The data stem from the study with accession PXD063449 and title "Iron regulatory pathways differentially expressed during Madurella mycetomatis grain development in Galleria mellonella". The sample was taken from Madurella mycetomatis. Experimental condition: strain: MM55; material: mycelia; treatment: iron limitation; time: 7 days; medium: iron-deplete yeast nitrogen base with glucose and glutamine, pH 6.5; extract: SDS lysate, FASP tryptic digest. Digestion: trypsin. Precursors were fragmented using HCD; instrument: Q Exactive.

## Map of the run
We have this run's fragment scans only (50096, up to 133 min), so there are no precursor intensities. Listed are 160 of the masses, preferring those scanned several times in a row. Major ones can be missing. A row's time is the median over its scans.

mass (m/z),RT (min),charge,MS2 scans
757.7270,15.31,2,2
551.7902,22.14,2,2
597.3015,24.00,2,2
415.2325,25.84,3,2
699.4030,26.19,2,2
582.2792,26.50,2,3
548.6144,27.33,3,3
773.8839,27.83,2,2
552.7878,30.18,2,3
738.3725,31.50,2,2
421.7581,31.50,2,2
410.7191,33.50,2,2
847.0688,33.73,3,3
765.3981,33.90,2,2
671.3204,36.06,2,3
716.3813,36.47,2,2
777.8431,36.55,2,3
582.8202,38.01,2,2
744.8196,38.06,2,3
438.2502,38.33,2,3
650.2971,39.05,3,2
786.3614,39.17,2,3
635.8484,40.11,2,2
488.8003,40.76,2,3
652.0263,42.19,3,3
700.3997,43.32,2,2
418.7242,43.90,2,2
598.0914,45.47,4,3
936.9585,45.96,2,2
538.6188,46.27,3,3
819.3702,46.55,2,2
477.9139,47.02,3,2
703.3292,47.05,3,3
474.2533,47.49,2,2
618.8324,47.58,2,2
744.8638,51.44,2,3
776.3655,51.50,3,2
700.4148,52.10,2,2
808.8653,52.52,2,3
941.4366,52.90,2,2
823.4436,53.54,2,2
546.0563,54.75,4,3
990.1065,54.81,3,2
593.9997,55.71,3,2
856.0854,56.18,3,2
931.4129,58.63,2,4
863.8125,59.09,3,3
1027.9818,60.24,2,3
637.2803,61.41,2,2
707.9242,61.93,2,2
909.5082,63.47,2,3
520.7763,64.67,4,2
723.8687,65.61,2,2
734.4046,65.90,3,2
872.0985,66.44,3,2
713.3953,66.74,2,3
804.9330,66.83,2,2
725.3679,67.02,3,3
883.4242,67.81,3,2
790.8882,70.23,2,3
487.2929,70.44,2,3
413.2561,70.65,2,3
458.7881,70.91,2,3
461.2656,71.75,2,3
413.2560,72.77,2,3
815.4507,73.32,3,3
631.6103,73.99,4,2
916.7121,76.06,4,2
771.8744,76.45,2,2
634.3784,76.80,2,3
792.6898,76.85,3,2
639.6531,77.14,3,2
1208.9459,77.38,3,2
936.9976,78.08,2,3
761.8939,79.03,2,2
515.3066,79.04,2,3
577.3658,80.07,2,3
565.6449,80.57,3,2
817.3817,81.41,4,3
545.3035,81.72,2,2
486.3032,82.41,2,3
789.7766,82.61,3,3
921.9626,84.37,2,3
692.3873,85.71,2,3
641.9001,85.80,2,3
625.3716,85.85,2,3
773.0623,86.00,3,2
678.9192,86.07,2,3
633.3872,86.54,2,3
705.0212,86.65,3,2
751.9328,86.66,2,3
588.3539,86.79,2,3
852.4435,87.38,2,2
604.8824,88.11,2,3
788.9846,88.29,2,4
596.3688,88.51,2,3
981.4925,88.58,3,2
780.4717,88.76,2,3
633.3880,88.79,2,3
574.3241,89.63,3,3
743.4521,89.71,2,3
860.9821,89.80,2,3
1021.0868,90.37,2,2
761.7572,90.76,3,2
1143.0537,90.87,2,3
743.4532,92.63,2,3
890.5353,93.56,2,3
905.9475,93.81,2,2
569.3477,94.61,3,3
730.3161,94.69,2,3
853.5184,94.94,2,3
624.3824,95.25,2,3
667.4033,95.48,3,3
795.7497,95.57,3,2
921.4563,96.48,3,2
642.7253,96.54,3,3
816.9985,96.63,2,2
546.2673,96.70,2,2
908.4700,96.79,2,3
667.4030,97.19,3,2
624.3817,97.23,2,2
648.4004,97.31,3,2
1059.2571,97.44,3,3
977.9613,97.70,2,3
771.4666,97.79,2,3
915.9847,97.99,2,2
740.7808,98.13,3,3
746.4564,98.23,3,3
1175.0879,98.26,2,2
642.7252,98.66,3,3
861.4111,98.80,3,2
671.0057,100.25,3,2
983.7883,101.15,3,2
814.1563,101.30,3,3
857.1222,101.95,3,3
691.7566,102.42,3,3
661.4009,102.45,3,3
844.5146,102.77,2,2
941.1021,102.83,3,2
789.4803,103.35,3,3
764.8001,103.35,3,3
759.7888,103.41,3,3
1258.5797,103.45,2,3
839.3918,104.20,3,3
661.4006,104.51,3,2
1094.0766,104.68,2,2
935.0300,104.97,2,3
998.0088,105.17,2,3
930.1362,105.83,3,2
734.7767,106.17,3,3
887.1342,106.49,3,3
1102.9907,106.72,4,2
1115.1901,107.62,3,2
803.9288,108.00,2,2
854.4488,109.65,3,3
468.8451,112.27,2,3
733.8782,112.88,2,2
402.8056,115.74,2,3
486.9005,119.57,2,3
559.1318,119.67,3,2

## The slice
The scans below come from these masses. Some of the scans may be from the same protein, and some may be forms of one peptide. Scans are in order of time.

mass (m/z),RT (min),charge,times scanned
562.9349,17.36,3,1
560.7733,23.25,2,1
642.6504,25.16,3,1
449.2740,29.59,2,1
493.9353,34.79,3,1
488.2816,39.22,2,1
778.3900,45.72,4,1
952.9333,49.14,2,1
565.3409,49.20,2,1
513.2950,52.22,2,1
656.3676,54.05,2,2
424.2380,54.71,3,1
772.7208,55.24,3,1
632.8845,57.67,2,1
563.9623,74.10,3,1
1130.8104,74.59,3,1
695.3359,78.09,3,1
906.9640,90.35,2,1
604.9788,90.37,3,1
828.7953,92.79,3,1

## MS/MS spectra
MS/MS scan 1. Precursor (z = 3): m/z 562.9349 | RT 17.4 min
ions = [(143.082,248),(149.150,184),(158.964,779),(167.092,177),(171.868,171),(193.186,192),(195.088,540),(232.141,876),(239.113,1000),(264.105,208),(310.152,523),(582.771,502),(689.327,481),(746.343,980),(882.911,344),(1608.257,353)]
Interpreted peaks:
ion	m/z
AA internal	143.082
HG-CO internal	167.092
HG internal	195.088
y2	232.141
b2	239.113
b3	310.152
y12^2	582.771
y7	689.327
y8	746.343
Best hit: THAAAAPPSHGPSASDGR
Match probability: 0.90
Alternative assignments: n/a
From: General negative regulator of transcription subunit 1 (MMYC01_209774, A0A175VRD1)

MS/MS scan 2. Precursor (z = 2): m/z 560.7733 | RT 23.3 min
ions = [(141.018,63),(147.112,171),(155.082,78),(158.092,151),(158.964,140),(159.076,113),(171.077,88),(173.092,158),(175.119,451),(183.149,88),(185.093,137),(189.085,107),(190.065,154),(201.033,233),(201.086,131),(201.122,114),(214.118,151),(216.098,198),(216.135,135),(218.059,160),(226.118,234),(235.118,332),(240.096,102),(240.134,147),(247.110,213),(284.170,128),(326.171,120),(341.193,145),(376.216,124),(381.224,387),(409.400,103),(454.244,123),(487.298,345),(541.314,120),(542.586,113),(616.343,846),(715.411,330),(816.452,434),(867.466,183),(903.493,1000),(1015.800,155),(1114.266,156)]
Interpreted peaks:
ion	m/z
y1-NH3	158.092
ST-H2O internal	171.077
y1	175.119
ST internal	189.085
a2	190.065
TV internal	201.122
b2	218.059
y4	487.298
y5	616.343
y6	715.411
y7	816.452
y8	903.493
Best hit: GC(cam)STVEQALR
Match probability: 0.99
Alternative assignments: n/a
From: Small ribosomal subunit protein mS37 (MMYC01_208891, A0A175VUC5)

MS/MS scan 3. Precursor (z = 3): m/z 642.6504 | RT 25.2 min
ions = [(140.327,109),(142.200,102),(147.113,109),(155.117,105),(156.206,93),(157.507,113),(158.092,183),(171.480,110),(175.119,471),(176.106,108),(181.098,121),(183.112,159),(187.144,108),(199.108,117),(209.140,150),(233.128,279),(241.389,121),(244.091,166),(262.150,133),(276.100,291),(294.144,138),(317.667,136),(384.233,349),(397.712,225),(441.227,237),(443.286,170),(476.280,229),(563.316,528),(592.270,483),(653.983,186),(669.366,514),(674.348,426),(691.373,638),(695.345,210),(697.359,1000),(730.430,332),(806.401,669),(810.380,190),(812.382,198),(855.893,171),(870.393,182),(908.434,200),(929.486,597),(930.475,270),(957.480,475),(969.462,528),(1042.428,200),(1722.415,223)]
Interpreted peaks:
ion	m/z
y1-NH3	158.092
y1	175.119
DQ internal	244.091
y2	262.150
b3	384.233
b7^2	397.712
y4	476.280
y5	563.316
a6	669.366
y6-NH3	674.348
y6	691.373
b6	697.359
y7	806.401
a8	929.486
b8	957.480
y8	969.462
Best hit: VQRPSEPYYDQSTLSR
Match probability: 0.99
Alternative assignments: n/a
From: General negative regulator of transcription subunit 1 (MMYC01_209774, A0A175VRD1)

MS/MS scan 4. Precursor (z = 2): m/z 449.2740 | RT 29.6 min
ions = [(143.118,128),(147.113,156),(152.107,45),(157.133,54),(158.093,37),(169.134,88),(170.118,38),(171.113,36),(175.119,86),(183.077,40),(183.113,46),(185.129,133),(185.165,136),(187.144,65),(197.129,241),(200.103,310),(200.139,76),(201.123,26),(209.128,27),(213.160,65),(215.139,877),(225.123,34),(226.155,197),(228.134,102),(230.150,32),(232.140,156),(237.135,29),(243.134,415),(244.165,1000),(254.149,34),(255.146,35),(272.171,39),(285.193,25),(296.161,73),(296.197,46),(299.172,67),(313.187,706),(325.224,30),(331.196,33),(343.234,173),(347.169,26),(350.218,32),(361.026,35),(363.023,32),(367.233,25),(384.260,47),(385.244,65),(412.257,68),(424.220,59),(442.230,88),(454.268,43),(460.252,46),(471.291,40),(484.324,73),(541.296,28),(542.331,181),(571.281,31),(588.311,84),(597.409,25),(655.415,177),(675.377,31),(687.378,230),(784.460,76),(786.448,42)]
Interpreted peaks:
ion	m/z
y1	147.113
AGA internal	200.103
a2	215.139
b2-H2O	225.123
y2-H2O	226.155
VAG internal	228.134
b2	243.134
y2	244.165
VAGA internal	299.172
AGAL internal	313.187
b6	541.296
y7	655.415
Best hit: ELVAGALPK
Match probability: 0.35
Alternative assignments: AILEQPVK - 0.10; other - 0.55
More than one peptide fits the precursor and some of the fragments.
From: AB hydrolase-1 domain-containing protein (MMYC01_207621, A0A175VWD4), if the peptide is right

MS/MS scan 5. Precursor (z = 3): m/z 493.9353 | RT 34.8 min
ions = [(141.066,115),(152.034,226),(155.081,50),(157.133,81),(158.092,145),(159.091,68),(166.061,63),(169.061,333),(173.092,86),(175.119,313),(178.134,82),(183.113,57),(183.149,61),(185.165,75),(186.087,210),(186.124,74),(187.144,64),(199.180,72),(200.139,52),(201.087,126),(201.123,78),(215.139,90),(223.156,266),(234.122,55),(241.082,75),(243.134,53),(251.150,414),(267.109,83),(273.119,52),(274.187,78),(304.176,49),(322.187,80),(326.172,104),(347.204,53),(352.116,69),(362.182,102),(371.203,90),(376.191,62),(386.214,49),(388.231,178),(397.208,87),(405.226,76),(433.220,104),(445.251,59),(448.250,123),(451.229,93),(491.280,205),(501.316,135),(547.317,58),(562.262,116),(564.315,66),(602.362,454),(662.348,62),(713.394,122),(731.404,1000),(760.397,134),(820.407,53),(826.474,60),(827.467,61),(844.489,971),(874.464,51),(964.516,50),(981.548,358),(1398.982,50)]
Interpreted peaks:
ion	m/z
a2	158.092
b2-NH3	169.061
EA-CO internal	173.092
y1	175.119
b2	186.087
TL-CO internal	187.144
EA internal	201.087
TL internal	215.139
IH-CO internal	223.156
LE internal	243.134
IH internal	251.150
y2	274.187
AIH internal	322.187
y3-NH3	371.203
y3	388.231
EAIH internal	451.229
y8^2	491.280
y4	501.316
y5	602.362
y6-H2O	713.394
y6	731.404
y7-H2O	826.474
y7-NH3	827.467
y7	844.489
y8-NH3	964.516
y8	981.548
Best hit: GQEAIHLETLNVR
Match probability: 0.99
Alternative assignments: n/a
From: Small nuclear ribonucleoprotein Sm D1 (MMYC01_209749, A0A175VTH0)

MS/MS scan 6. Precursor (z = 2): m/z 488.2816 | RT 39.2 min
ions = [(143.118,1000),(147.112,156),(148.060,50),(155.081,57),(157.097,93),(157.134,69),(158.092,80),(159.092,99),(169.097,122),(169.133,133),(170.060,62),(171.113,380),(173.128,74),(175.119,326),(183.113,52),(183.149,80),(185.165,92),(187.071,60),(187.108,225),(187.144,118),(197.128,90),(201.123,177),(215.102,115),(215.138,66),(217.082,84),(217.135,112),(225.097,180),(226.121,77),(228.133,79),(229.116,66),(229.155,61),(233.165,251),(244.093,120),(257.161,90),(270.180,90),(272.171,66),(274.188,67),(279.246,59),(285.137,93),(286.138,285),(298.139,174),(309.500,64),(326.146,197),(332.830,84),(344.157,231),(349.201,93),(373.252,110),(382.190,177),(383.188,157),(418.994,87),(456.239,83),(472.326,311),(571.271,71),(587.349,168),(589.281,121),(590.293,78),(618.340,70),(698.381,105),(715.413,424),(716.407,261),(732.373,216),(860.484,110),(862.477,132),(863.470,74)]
Interpreted peaks:
ion	m/z
y1-NH3	158.092
y1	175.119
a2	233.165
y2-NH3	257.161
y2	274.188
y6-H2O^2	349.201
y3	373.252
y4	472.326
y5	587.349
y6-NH3	698.381
y6	715.413
y7	862.477
Best hit: LFQDVVVR
Match probability: 0.90
Alternative assignments: n/a
From: General negative regulator of transcription subunit 1 (MMYC01_209774, A0A175VRD1)

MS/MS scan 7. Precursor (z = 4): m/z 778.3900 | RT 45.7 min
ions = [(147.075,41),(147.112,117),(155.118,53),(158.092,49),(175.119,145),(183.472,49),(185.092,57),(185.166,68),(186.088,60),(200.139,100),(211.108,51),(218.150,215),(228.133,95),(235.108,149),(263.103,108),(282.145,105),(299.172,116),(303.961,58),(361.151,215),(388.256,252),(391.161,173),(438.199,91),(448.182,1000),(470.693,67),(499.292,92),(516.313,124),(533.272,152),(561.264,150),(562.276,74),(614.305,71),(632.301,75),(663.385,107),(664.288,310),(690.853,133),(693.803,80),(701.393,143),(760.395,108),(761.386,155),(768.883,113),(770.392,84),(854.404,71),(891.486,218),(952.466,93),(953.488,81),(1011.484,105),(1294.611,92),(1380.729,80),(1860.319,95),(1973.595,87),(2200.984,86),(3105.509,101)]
Interpreted peaks: none made
Best hit: none found

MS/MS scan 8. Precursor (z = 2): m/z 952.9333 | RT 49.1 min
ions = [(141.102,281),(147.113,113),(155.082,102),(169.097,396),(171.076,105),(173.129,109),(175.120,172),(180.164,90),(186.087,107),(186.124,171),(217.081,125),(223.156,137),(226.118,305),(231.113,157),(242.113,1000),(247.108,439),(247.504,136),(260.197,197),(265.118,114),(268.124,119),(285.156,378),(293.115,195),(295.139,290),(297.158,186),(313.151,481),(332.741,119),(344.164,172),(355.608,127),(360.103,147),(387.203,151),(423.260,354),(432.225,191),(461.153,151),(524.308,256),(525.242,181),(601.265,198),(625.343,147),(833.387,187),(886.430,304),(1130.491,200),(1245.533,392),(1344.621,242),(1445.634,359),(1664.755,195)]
Interpreted peaks:
ion	m/z
PA-CO internal	141.102
y1	147.113
GP internal	155.082
PA internal	169.097
DT internal	217.081
GPA internal	226.118
b3	242.113
TY-H2O internal	247.108
y2	260.197
TY internal	265.118
a4	285.156
b4-H2O	295.139
b4	313.151
DED internal	360.103
y3	423.260
DEDT internal	461.153
y4	524.308
y7	886.430
y9	1130.491
y10	1245.533
y12	1445.634
Best hit: SGPAFTVDEDTC(cam)TTYLK
Match probability: 0.99
Alternative assignments: n/a
From: General negative regulator of transcription subunit 1 (MMYC01_209774, A0A175VRD1)

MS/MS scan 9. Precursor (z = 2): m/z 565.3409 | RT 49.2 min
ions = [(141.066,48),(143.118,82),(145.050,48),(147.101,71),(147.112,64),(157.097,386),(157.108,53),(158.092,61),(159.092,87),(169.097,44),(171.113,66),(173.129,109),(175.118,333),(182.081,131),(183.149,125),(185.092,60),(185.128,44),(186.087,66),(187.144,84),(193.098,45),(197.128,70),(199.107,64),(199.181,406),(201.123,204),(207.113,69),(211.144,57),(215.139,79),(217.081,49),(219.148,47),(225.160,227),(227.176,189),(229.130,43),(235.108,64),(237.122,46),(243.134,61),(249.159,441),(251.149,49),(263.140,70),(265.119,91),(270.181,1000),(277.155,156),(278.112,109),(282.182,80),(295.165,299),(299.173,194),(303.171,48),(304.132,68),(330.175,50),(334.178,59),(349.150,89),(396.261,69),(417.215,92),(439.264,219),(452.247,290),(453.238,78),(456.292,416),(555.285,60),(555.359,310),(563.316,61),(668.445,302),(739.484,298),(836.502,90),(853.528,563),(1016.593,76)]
Interpreted peaks:
ion	m/z
y1-H2O	157.108
y1-NH3	158.092
y1	175.118
y2-NH3	229.130
a2	249.159
b2	277.155
PIA internal	282.182
NAL internal	299.173
YNA internal	349.150
y4-NH3	439.264
y4	456.292
y5	555.359
y6	668.445
y7	739.484
y8-NH3	836.502
y8	853.528
y9	1016.593
Best hit: LYNALVPIAR
Match probability: 0.99
Alternative assignments: n/a
From: General negative regulator of transcription subunit 1 (MMYC01_209774, A0A175VRD1)

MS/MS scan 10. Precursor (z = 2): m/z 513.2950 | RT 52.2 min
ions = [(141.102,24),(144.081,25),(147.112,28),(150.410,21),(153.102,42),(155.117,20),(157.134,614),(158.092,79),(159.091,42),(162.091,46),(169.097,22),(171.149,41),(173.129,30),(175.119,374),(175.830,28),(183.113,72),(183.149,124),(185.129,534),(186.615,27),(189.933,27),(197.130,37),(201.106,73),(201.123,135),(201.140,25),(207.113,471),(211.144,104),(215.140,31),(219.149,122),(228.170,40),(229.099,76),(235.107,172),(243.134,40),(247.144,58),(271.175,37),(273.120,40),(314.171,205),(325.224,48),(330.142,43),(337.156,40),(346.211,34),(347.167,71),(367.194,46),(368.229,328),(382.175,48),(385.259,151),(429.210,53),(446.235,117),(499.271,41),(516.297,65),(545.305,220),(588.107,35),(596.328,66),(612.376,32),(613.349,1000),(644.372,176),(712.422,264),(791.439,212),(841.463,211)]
Interpreted peaks:
ion	m/z
a2	157.134
y1-NH3	158.092
y1	175.119
PL-CO internal	183.149
b2	185.129
VP internal	197.130
PM-CO internal	201.106
PL internal	211.144
LE-CO internal	215.140
PM internal	229.099
LE internal	243.134
y2-NH3	271.175
b3	314.171
y3-NH3	368.229
y3	385.259
y4-NH3	499.271
y4	516.297
y5-NH3	596.328
y5	613.349
y6	712.422
y7	841.463
Best hit: ALEVPMPLR
Match probability: 0.99
Alternative assignments: n/a
From: Small ribosomal subunit protein uS7m (MMYC01_207522, A0A175VW51)

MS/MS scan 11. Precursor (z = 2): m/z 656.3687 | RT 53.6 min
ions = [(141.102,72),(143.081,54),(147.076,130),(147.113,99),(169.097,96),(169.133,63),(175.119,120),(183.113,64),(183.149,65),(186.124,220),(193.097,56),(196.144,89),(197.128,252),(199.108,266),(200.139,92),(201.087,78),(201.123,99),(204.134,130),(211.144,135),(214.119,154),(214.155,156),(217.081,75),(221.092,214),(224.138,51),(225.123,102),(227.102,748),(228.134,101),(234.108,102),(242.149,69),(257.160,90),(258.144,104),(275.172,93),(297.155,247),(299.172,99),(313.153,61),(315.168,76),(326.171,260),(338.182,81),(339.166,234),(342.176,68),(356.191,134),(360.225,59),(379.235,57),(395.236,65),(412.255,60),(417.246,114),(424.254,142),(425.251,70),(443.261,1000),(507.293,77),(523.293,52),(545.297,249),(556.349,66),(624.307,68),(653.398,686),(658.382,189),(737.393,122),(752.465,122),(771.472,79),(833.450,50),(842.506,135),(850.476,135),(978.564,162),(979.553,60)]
Interpreted peaks:
ion	m/z
y1	147.113
a2	193.097
b2	221.092
y2-H2O	257.160
y2-NH3	258.144
y2	275.172
PAQ internal	297.155
PEV internal	326.171
PLPA internal	379.235
y4-H2O	425.251
y4	443.261
PLPAQ internal	507.293
y5	556.349
y6	653.398
y7	752.465
y9	978.564
Best hit: YGLPEVPLPAQK
Match probability: 0.99
Alternative assignments: n/a
From: Small ribosomal subunit protein uS7m (MMYC01_207522, A0A175VW51)
Probable second peptide in the scan: QINIAIIGAGGVGK/2 at m/z 655.89, with y2 204.134, b2 242.149, b3 356.191, y4 360.225, y5 417.246, y9 771.472, y10 842.506

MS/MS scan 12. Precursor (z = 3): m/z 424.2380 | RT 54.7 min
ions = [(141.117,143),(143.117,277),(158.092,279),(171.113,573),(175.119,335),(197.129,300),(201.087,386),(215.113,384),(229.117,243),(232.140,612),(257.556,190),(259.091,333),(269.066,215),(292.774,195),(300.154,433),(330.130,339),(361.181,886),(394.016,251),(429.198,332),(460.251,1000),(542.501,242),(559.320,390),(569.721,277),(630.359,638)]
Interpreted peaks:
ion	m/z
a2	143.117
y1-NH3	158.092
b2	171.113
y1	175.119
AE internal	201.087
y2-NH3	215.113
VE internal	229.117
y2	232.140
EE internal	259.091
b3	300.154
AEE internal	330.130
y3	361.181
b4	429.198
y4	460.251
y5	559.320
y6	630.359
Best hit: VAEEIVAVVEGR
Match probability: 0.99
Alternative assignments: n/a
From: Small ribosomal subunit protein uS7m (MMYC01_207522, A0A175VW51)

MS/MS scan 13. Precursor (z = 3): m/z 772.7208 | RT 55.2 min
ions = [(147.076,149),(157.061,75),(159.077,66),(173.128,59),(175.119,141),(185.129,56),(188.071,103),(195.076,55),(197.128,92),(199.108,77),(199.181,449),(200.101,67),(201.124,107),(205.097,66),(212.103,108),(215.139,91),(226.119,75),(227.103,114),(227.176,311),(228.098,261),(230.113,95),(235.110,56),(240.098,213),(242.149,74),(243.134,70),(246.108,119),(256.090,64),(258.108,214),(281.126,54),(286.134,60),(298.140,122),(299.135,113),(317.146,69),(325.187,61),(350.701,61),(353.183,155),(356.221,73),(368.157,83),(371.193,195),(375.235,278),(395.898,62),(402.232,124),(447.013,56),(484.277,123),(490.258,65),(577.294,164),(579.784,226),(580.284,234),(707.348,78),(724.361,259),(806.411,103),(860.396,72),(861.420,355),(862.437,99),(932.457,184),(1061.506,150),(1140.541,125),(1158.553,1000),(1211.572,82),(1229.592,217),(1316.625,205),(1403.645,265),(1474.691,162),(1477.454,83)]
Interpreted peaks:
ion	m/z
SA internal	159.077
LS-CO internal	173.128
y1	175.119
PE-CO internal	199.108
a2	199.181
LS internal	201.124
SAA-H2O internal	212.103
LE-CO internal	215.139
PE internal	227.103
b2	227.176
SSA-H2O internal	228.098
SAA internal	230.113
FS internal	235.110
EQ-H2O internal	240.098
QL internal	242.149
LE internal	243.134
SSA internal	246.108
EQ internal	258.108
APE internal	298.140
SSAA internal	317.146
LEQ-H2O internal	353.183
b3	356.221
LEQ internal	371.193
y3	375.235
b4	484.277
y4	490.258
y5	577.294
y10^2	579.784
y10^2 iso1	580.284
y6	724.361
y17^2	860.396
y7	861.420
y8	932.457
y9	1061.506
y10-H2O	1140.541
y10	1158.553
y11-H2O	1211.572
y11	1229.592
y12	1316.625
y13	1403.645
y14	1474.691
Best hit: LLEQLSSAASSAPEAHFSDLSR
Match probability: 0.99
Alternative assignments: n/a
From: General negative regulator of transcription subunit 1 (MMYC01_209774, A0A175VRD1)

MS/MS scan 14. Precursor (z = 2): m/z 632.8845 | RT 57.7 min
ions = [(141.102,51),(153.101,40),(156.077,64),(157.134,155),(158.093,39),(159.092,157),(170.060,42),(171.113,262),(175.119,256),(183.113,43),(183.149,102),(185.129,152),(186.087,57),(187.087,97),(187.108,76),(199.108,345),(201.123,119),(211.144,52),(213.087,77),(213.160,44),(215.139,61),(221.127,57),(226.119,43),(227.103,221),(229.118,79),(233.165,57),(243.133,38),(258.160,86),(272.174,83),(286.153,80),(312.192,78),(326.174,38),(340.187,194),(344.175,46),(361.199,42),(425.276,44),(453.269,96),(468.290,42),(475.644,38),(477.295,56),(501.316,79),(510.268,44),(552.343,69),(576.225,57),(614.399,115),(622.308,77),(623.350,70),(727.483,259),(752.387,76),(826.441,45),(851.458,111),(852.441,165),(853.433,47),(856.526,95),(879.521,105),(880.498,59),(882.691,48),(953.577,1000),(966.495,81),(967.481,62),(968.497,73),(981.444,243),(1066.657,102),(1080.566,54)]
Interpreted peaks:
ion	m/z
y1-NH3	158.093
a2	171.113
y1	175.119
PI-CO internal	183.149
b2	199.108
PI internal	211.144
IV internal	213.160
EL-CO internal	215.139
PE internal	227.103
EL internal	243.133
y2-NH3	286.153
b3	312.192
IPE internal	340.187
IPEL internal	453.269
y8-H2O^2	468.290
y8^2	477.295
y4	501.316
PELIV internal	552.343
y5	614.399
y6	727.483
y7	856.526
y8	953.577
y9	1066.657
Best hit: TPIPELIVVQR
Match probability: 0.99
Alternative assignments: n/a
From: General negative regulator of transcription subunit 1 (MMYC01_209774, A0A175VRD1)

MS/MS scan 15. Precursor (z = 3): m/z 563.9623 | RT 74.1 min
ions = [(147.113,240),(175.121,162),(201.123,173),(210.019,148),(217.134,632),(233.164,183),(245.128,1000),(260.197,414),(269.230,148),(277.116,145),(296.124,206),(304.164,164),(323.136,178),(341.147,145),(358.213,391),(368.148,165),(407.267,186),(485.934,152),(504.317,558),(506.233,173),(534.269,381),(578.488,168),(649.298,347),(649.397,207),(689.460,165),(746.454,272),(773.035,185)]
Interpreted peaks:
ion	m/z
y1	147.113
y2	260.197
b3-NH3	341.147
LPF internal	358.213
y3	407.267
y4	504.317
b5	649.298
y6	746.454
Best hit: NDKYQFFELPFIK selected as M+1
Match probability: 0.99
Alternative assignments: n/a
From: General negative regulator of transcription subunit 1 (MMYC01_209774, A0A175VRD1)

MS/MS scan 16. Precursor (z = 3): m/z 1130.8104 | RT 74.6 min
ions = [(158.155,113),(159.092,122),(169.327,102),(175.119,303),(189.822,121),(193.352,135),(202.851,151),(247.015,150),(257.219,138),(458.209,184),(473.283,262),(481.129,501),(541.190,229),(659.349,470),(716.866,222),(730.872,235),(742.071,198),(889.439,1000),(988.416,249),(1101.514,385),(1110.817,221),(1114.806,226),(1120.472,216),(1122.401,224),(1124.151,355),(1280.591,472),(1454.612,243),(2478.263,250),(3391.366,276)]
Interpreted peaks: none made
Best hit: not identified

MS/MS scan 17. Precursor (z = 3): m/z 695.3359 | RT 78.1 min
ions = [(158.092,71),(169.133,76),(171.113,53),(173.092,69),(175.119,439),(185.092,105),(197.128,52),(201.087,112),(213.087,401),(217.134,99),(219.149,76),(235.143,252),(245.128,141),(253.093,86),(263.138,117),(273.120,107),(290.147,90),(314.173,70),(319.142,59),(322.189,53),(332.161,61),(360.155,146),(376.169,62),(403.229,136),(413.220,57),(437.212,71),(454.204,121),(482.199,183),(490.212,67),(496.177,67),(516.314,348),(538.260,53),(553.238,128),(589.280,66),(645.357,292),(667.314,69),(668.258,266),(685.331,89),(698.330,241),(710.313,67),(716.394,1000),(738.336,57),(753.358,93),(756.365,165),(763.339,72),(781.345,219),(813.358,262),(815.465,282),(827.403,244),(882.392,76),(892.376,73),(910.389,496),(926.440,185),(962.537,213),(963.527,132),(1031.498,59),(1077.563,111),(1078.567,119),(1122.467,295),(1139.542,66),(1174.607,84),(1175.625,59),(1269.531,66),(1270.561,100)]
Interpreted peaks:
ion	m/z
y1-NH3	158.092
VA internal	171.113
b2	173.092
y1	175.119
PD-CO internal	185.092
AE internal	201.087
PD internal	213.087
DH internal	253.093
y2-NH3	273.120
y2	290.147
y5-H2O^2	314.173
PDF internal	360.155
y3	403.229
HADL internal	437.212
a5	454.204
b5	482.199
y4	516.314
b6	553.238
y5	645.357
b7	668.258
y6	716.394
a8	753.358
b8-H2O	763.339
b8	781.345
y7	815.465
a9	882.392
b9-H2O	892.376
b9	910.389
y8	962.537
y9	1077.563
y9 iso1	1078.567
b11	1122.467
y10	1174.607
b12	1269.531
Best hit: ATGDHADLEPDFVAELLDR
Match probability: 0.99
Alternative assignments: n/a
From: General negative regulator of transcription subunit 1 (MMYC01_209774, A0A175VRD1)

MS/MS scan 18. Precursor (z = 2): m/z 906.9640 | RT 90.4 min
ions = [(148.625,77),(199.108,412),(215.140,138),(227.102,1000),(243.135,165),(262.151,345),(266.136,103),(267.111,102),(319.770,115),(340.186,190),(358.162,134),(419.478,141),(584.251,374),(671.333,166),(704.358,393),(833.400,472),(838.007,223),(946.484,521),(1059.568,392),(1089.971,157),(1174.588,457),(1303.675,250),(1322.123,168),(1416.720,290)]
Interpreted peaks:
ion	m/z
PE-CO internal	199.108
EI-CO internal	215.140
PE internal	227.102
EI internal	243.135
y2	262.151
PEI internal	340.186
IED internal	358.162
y6	704.358
y7	833.400
y8	946.484
y9	1059.568
y10	1174.588
y12	1416.720
Best hit: AVPEIEDLIEAELESR
Match probability: 0.90
Alternative assignments: n/a
From: General negative regulator of transcription subunit 1 (MMYC01_209774, A0A175VRD1)

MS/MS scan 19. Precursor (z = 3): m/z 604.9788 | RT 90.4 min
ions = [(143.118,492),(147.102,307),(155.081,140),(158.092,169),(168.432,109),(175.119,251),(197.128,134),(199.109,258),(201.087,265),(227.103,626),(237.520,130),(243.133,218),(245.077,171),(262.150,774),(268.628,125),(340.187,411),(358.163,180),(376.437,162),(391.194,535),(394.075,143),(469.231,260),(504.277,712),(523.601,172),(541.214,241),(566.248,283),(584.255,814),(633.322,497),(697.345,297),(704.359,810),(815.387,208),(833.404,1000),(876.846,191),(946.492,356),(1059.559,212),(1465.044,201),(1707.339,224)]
Same neutral mass as scan 18, at another charge and at about the same time. Recurring here: scan 18's y2, y6, y7, y8 and y9.
Interpreted peaks:
ion	m/z
a2	143.118
y1-NH3	158.092
y1	175.119
VP internal	197.128
PE-CO internal	199.109
EA internal	201.087
PE internal	227.103
EI internal	243.133
ED internal	245.077
y2	262.150
PEI internal	340.187
IED internal	358.163
y3	391.194
PEIE internal	469.231
y4	504.277
PEIED internal	584.255
y5	633.322
PEIEDL internal	697.345
y6	704.359
y7-H2O	815.387
y7	833.404
y8	946.492
y9	1059.559
Best hit: AVPEIEDLIEAELESR
Match probability: 0.99
Alternative assignments: n/a
From: General negative regulator of transcription subunit 1 (MMYC01_209774, A0A175VRD1)

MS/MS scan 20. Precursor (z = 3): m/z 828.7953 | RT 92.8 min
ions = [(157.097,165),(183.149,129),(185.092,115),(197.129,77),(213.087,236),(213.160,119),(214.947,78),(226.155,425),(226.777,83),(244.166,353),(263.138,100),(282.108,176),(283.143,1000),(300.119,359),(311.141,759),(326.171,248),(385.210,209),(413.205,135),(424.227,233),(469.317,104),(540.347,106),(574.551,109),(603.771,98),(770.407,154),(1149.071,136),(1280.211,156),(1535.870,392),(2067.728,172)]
Interpreted peaks:
ion	m/z
PD-CO internal	185.092
PD internal	213.087
y2-H2O	226.155
y2	244.166
PDS-H2O internal	282.108
a2	283.143
PDS internal	300.119
b2	311.141
LPD internal	326.171
LPDS internal	413.205
b3	424.227
y4	469.317
y5	540.347
y7	770.407
y14	1535.870
Best hit: YFILPDSLPLDTLLIDDAPKPK
Match probability: 0.90
Alternative assignments: n/a
From: Small nuclear ribonucleoprotein Sm D1 (MMYC01_209749, A0A175VTH0)

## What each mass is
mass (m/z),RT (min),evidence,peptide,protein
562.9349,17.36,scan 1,THAAAAPPSHGPSASDGR,General negative regulator of transcription subunit 1 (A0A175VRD1)
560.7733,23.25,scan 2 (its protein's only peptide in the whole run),GC(cam)STVEQALR,Small ribosomal subunit protein mS37 (A0A175VUC5) (rests on one peptide)
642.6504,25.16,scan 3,VQRPSEPYYDQSTLSR,General negative regulator of transcription subunit 1 (A0A175VRD1)
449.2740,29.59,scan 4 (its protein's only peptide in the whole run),ELVAGALPK (only a guess),"AB hydrolase-1 domain-containing protein (A0A175VWD4), if the peptide is right (rests on one peptide)"
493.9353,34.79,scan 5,GQEAIHLETLNVR,Small nuclear ribonucleoprotein Sm D1 (A0A175VTH0)
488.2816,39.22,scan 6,LFQDVVVR,General negative regulator of transcription subunit 1 (A0A175VRD1)
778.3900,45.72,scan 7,unknown,-
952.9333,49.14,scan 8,SGPAFTVDEDTC(cam)TTYLK,General negative regulator of transcription subunit 1 (A0A175VRD1)
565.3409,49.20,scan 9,LYNALVPIAR,General negative regulator of transcription subunit 1 (A0A175VRD1)
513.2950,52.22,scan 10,ALEVPMPLR,Small ribosomal subunit protein uS7m (A0A175VW51)
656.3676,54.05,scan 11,YGLPEVPLPAQK,Small ribosomal subunit protein uS7m (A0A175VW51)
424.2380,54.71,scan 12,VAEEIVAVVEGR,Small ribosomal subunit protein uS7m (A0A175VW51)
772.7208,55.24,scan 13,LLEQLSSAASSAPEAHFSDLSR,General negative regulator of transcription subunit 1 (A0A175VRD1)
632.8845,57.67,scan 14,TPIPELIVVQR,General negative regulator of transcription subunit 1 (A0A175VRD1)
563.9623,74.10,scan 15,NDKYQFFELPFIK selected as M+1,General negative regulator of transcription subunit 1 (A0A175VRD1)
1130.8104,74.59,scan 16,unknown,-
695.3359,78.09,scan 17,ATGDHADLEPDFVAELLDR,General negative regulator of transcription subunit 1 (A0A175VRD1)
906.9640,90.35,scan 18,AVPEIEDLIEAELESR,General negative regulator of transcription subunit 1 (A0A175VRD1)
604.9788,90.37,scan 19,AVPEIEDLIEAELESR,General negative regulator of transcription subunit 1 (A0A175VRD1)
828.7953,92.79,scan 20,YFILPDSLPLDTLLIDDAPKPK,Small nuclear ribonucleoprotein Sm D1 (A0A175VTH0)

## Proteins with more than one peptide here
- Scans 1, 3, 6, 8, 9, 13, 14, 15, 17, 18 and 19: 10 peptides of General negative regulator of transcription subunit 1 (MMYC01_209774, A0A175VRD1). These scans cover residues 213-231, 294-310, 379-388, 489-496, 670-680, 1316-1331, 1336-1351, 1386-1403, 1469-1490 and 2150-2162 of its 2179 residues.
- Scans 5 and 20: 2 peptides of Small nuclear ribonucleoprotein Sm D1 (MMYC01_209749, A0A175VTH0). These scans cover residues 42-54 and 60-81 of its 114 residues.
- Scans 10, 11 and 12: 3 peptides of Small ribosomal subunit protein uS7m (MMYC01_207522, A0A175VW51). These scans cover residues 103-114, 208-216 and 249-260 of its 290 residues.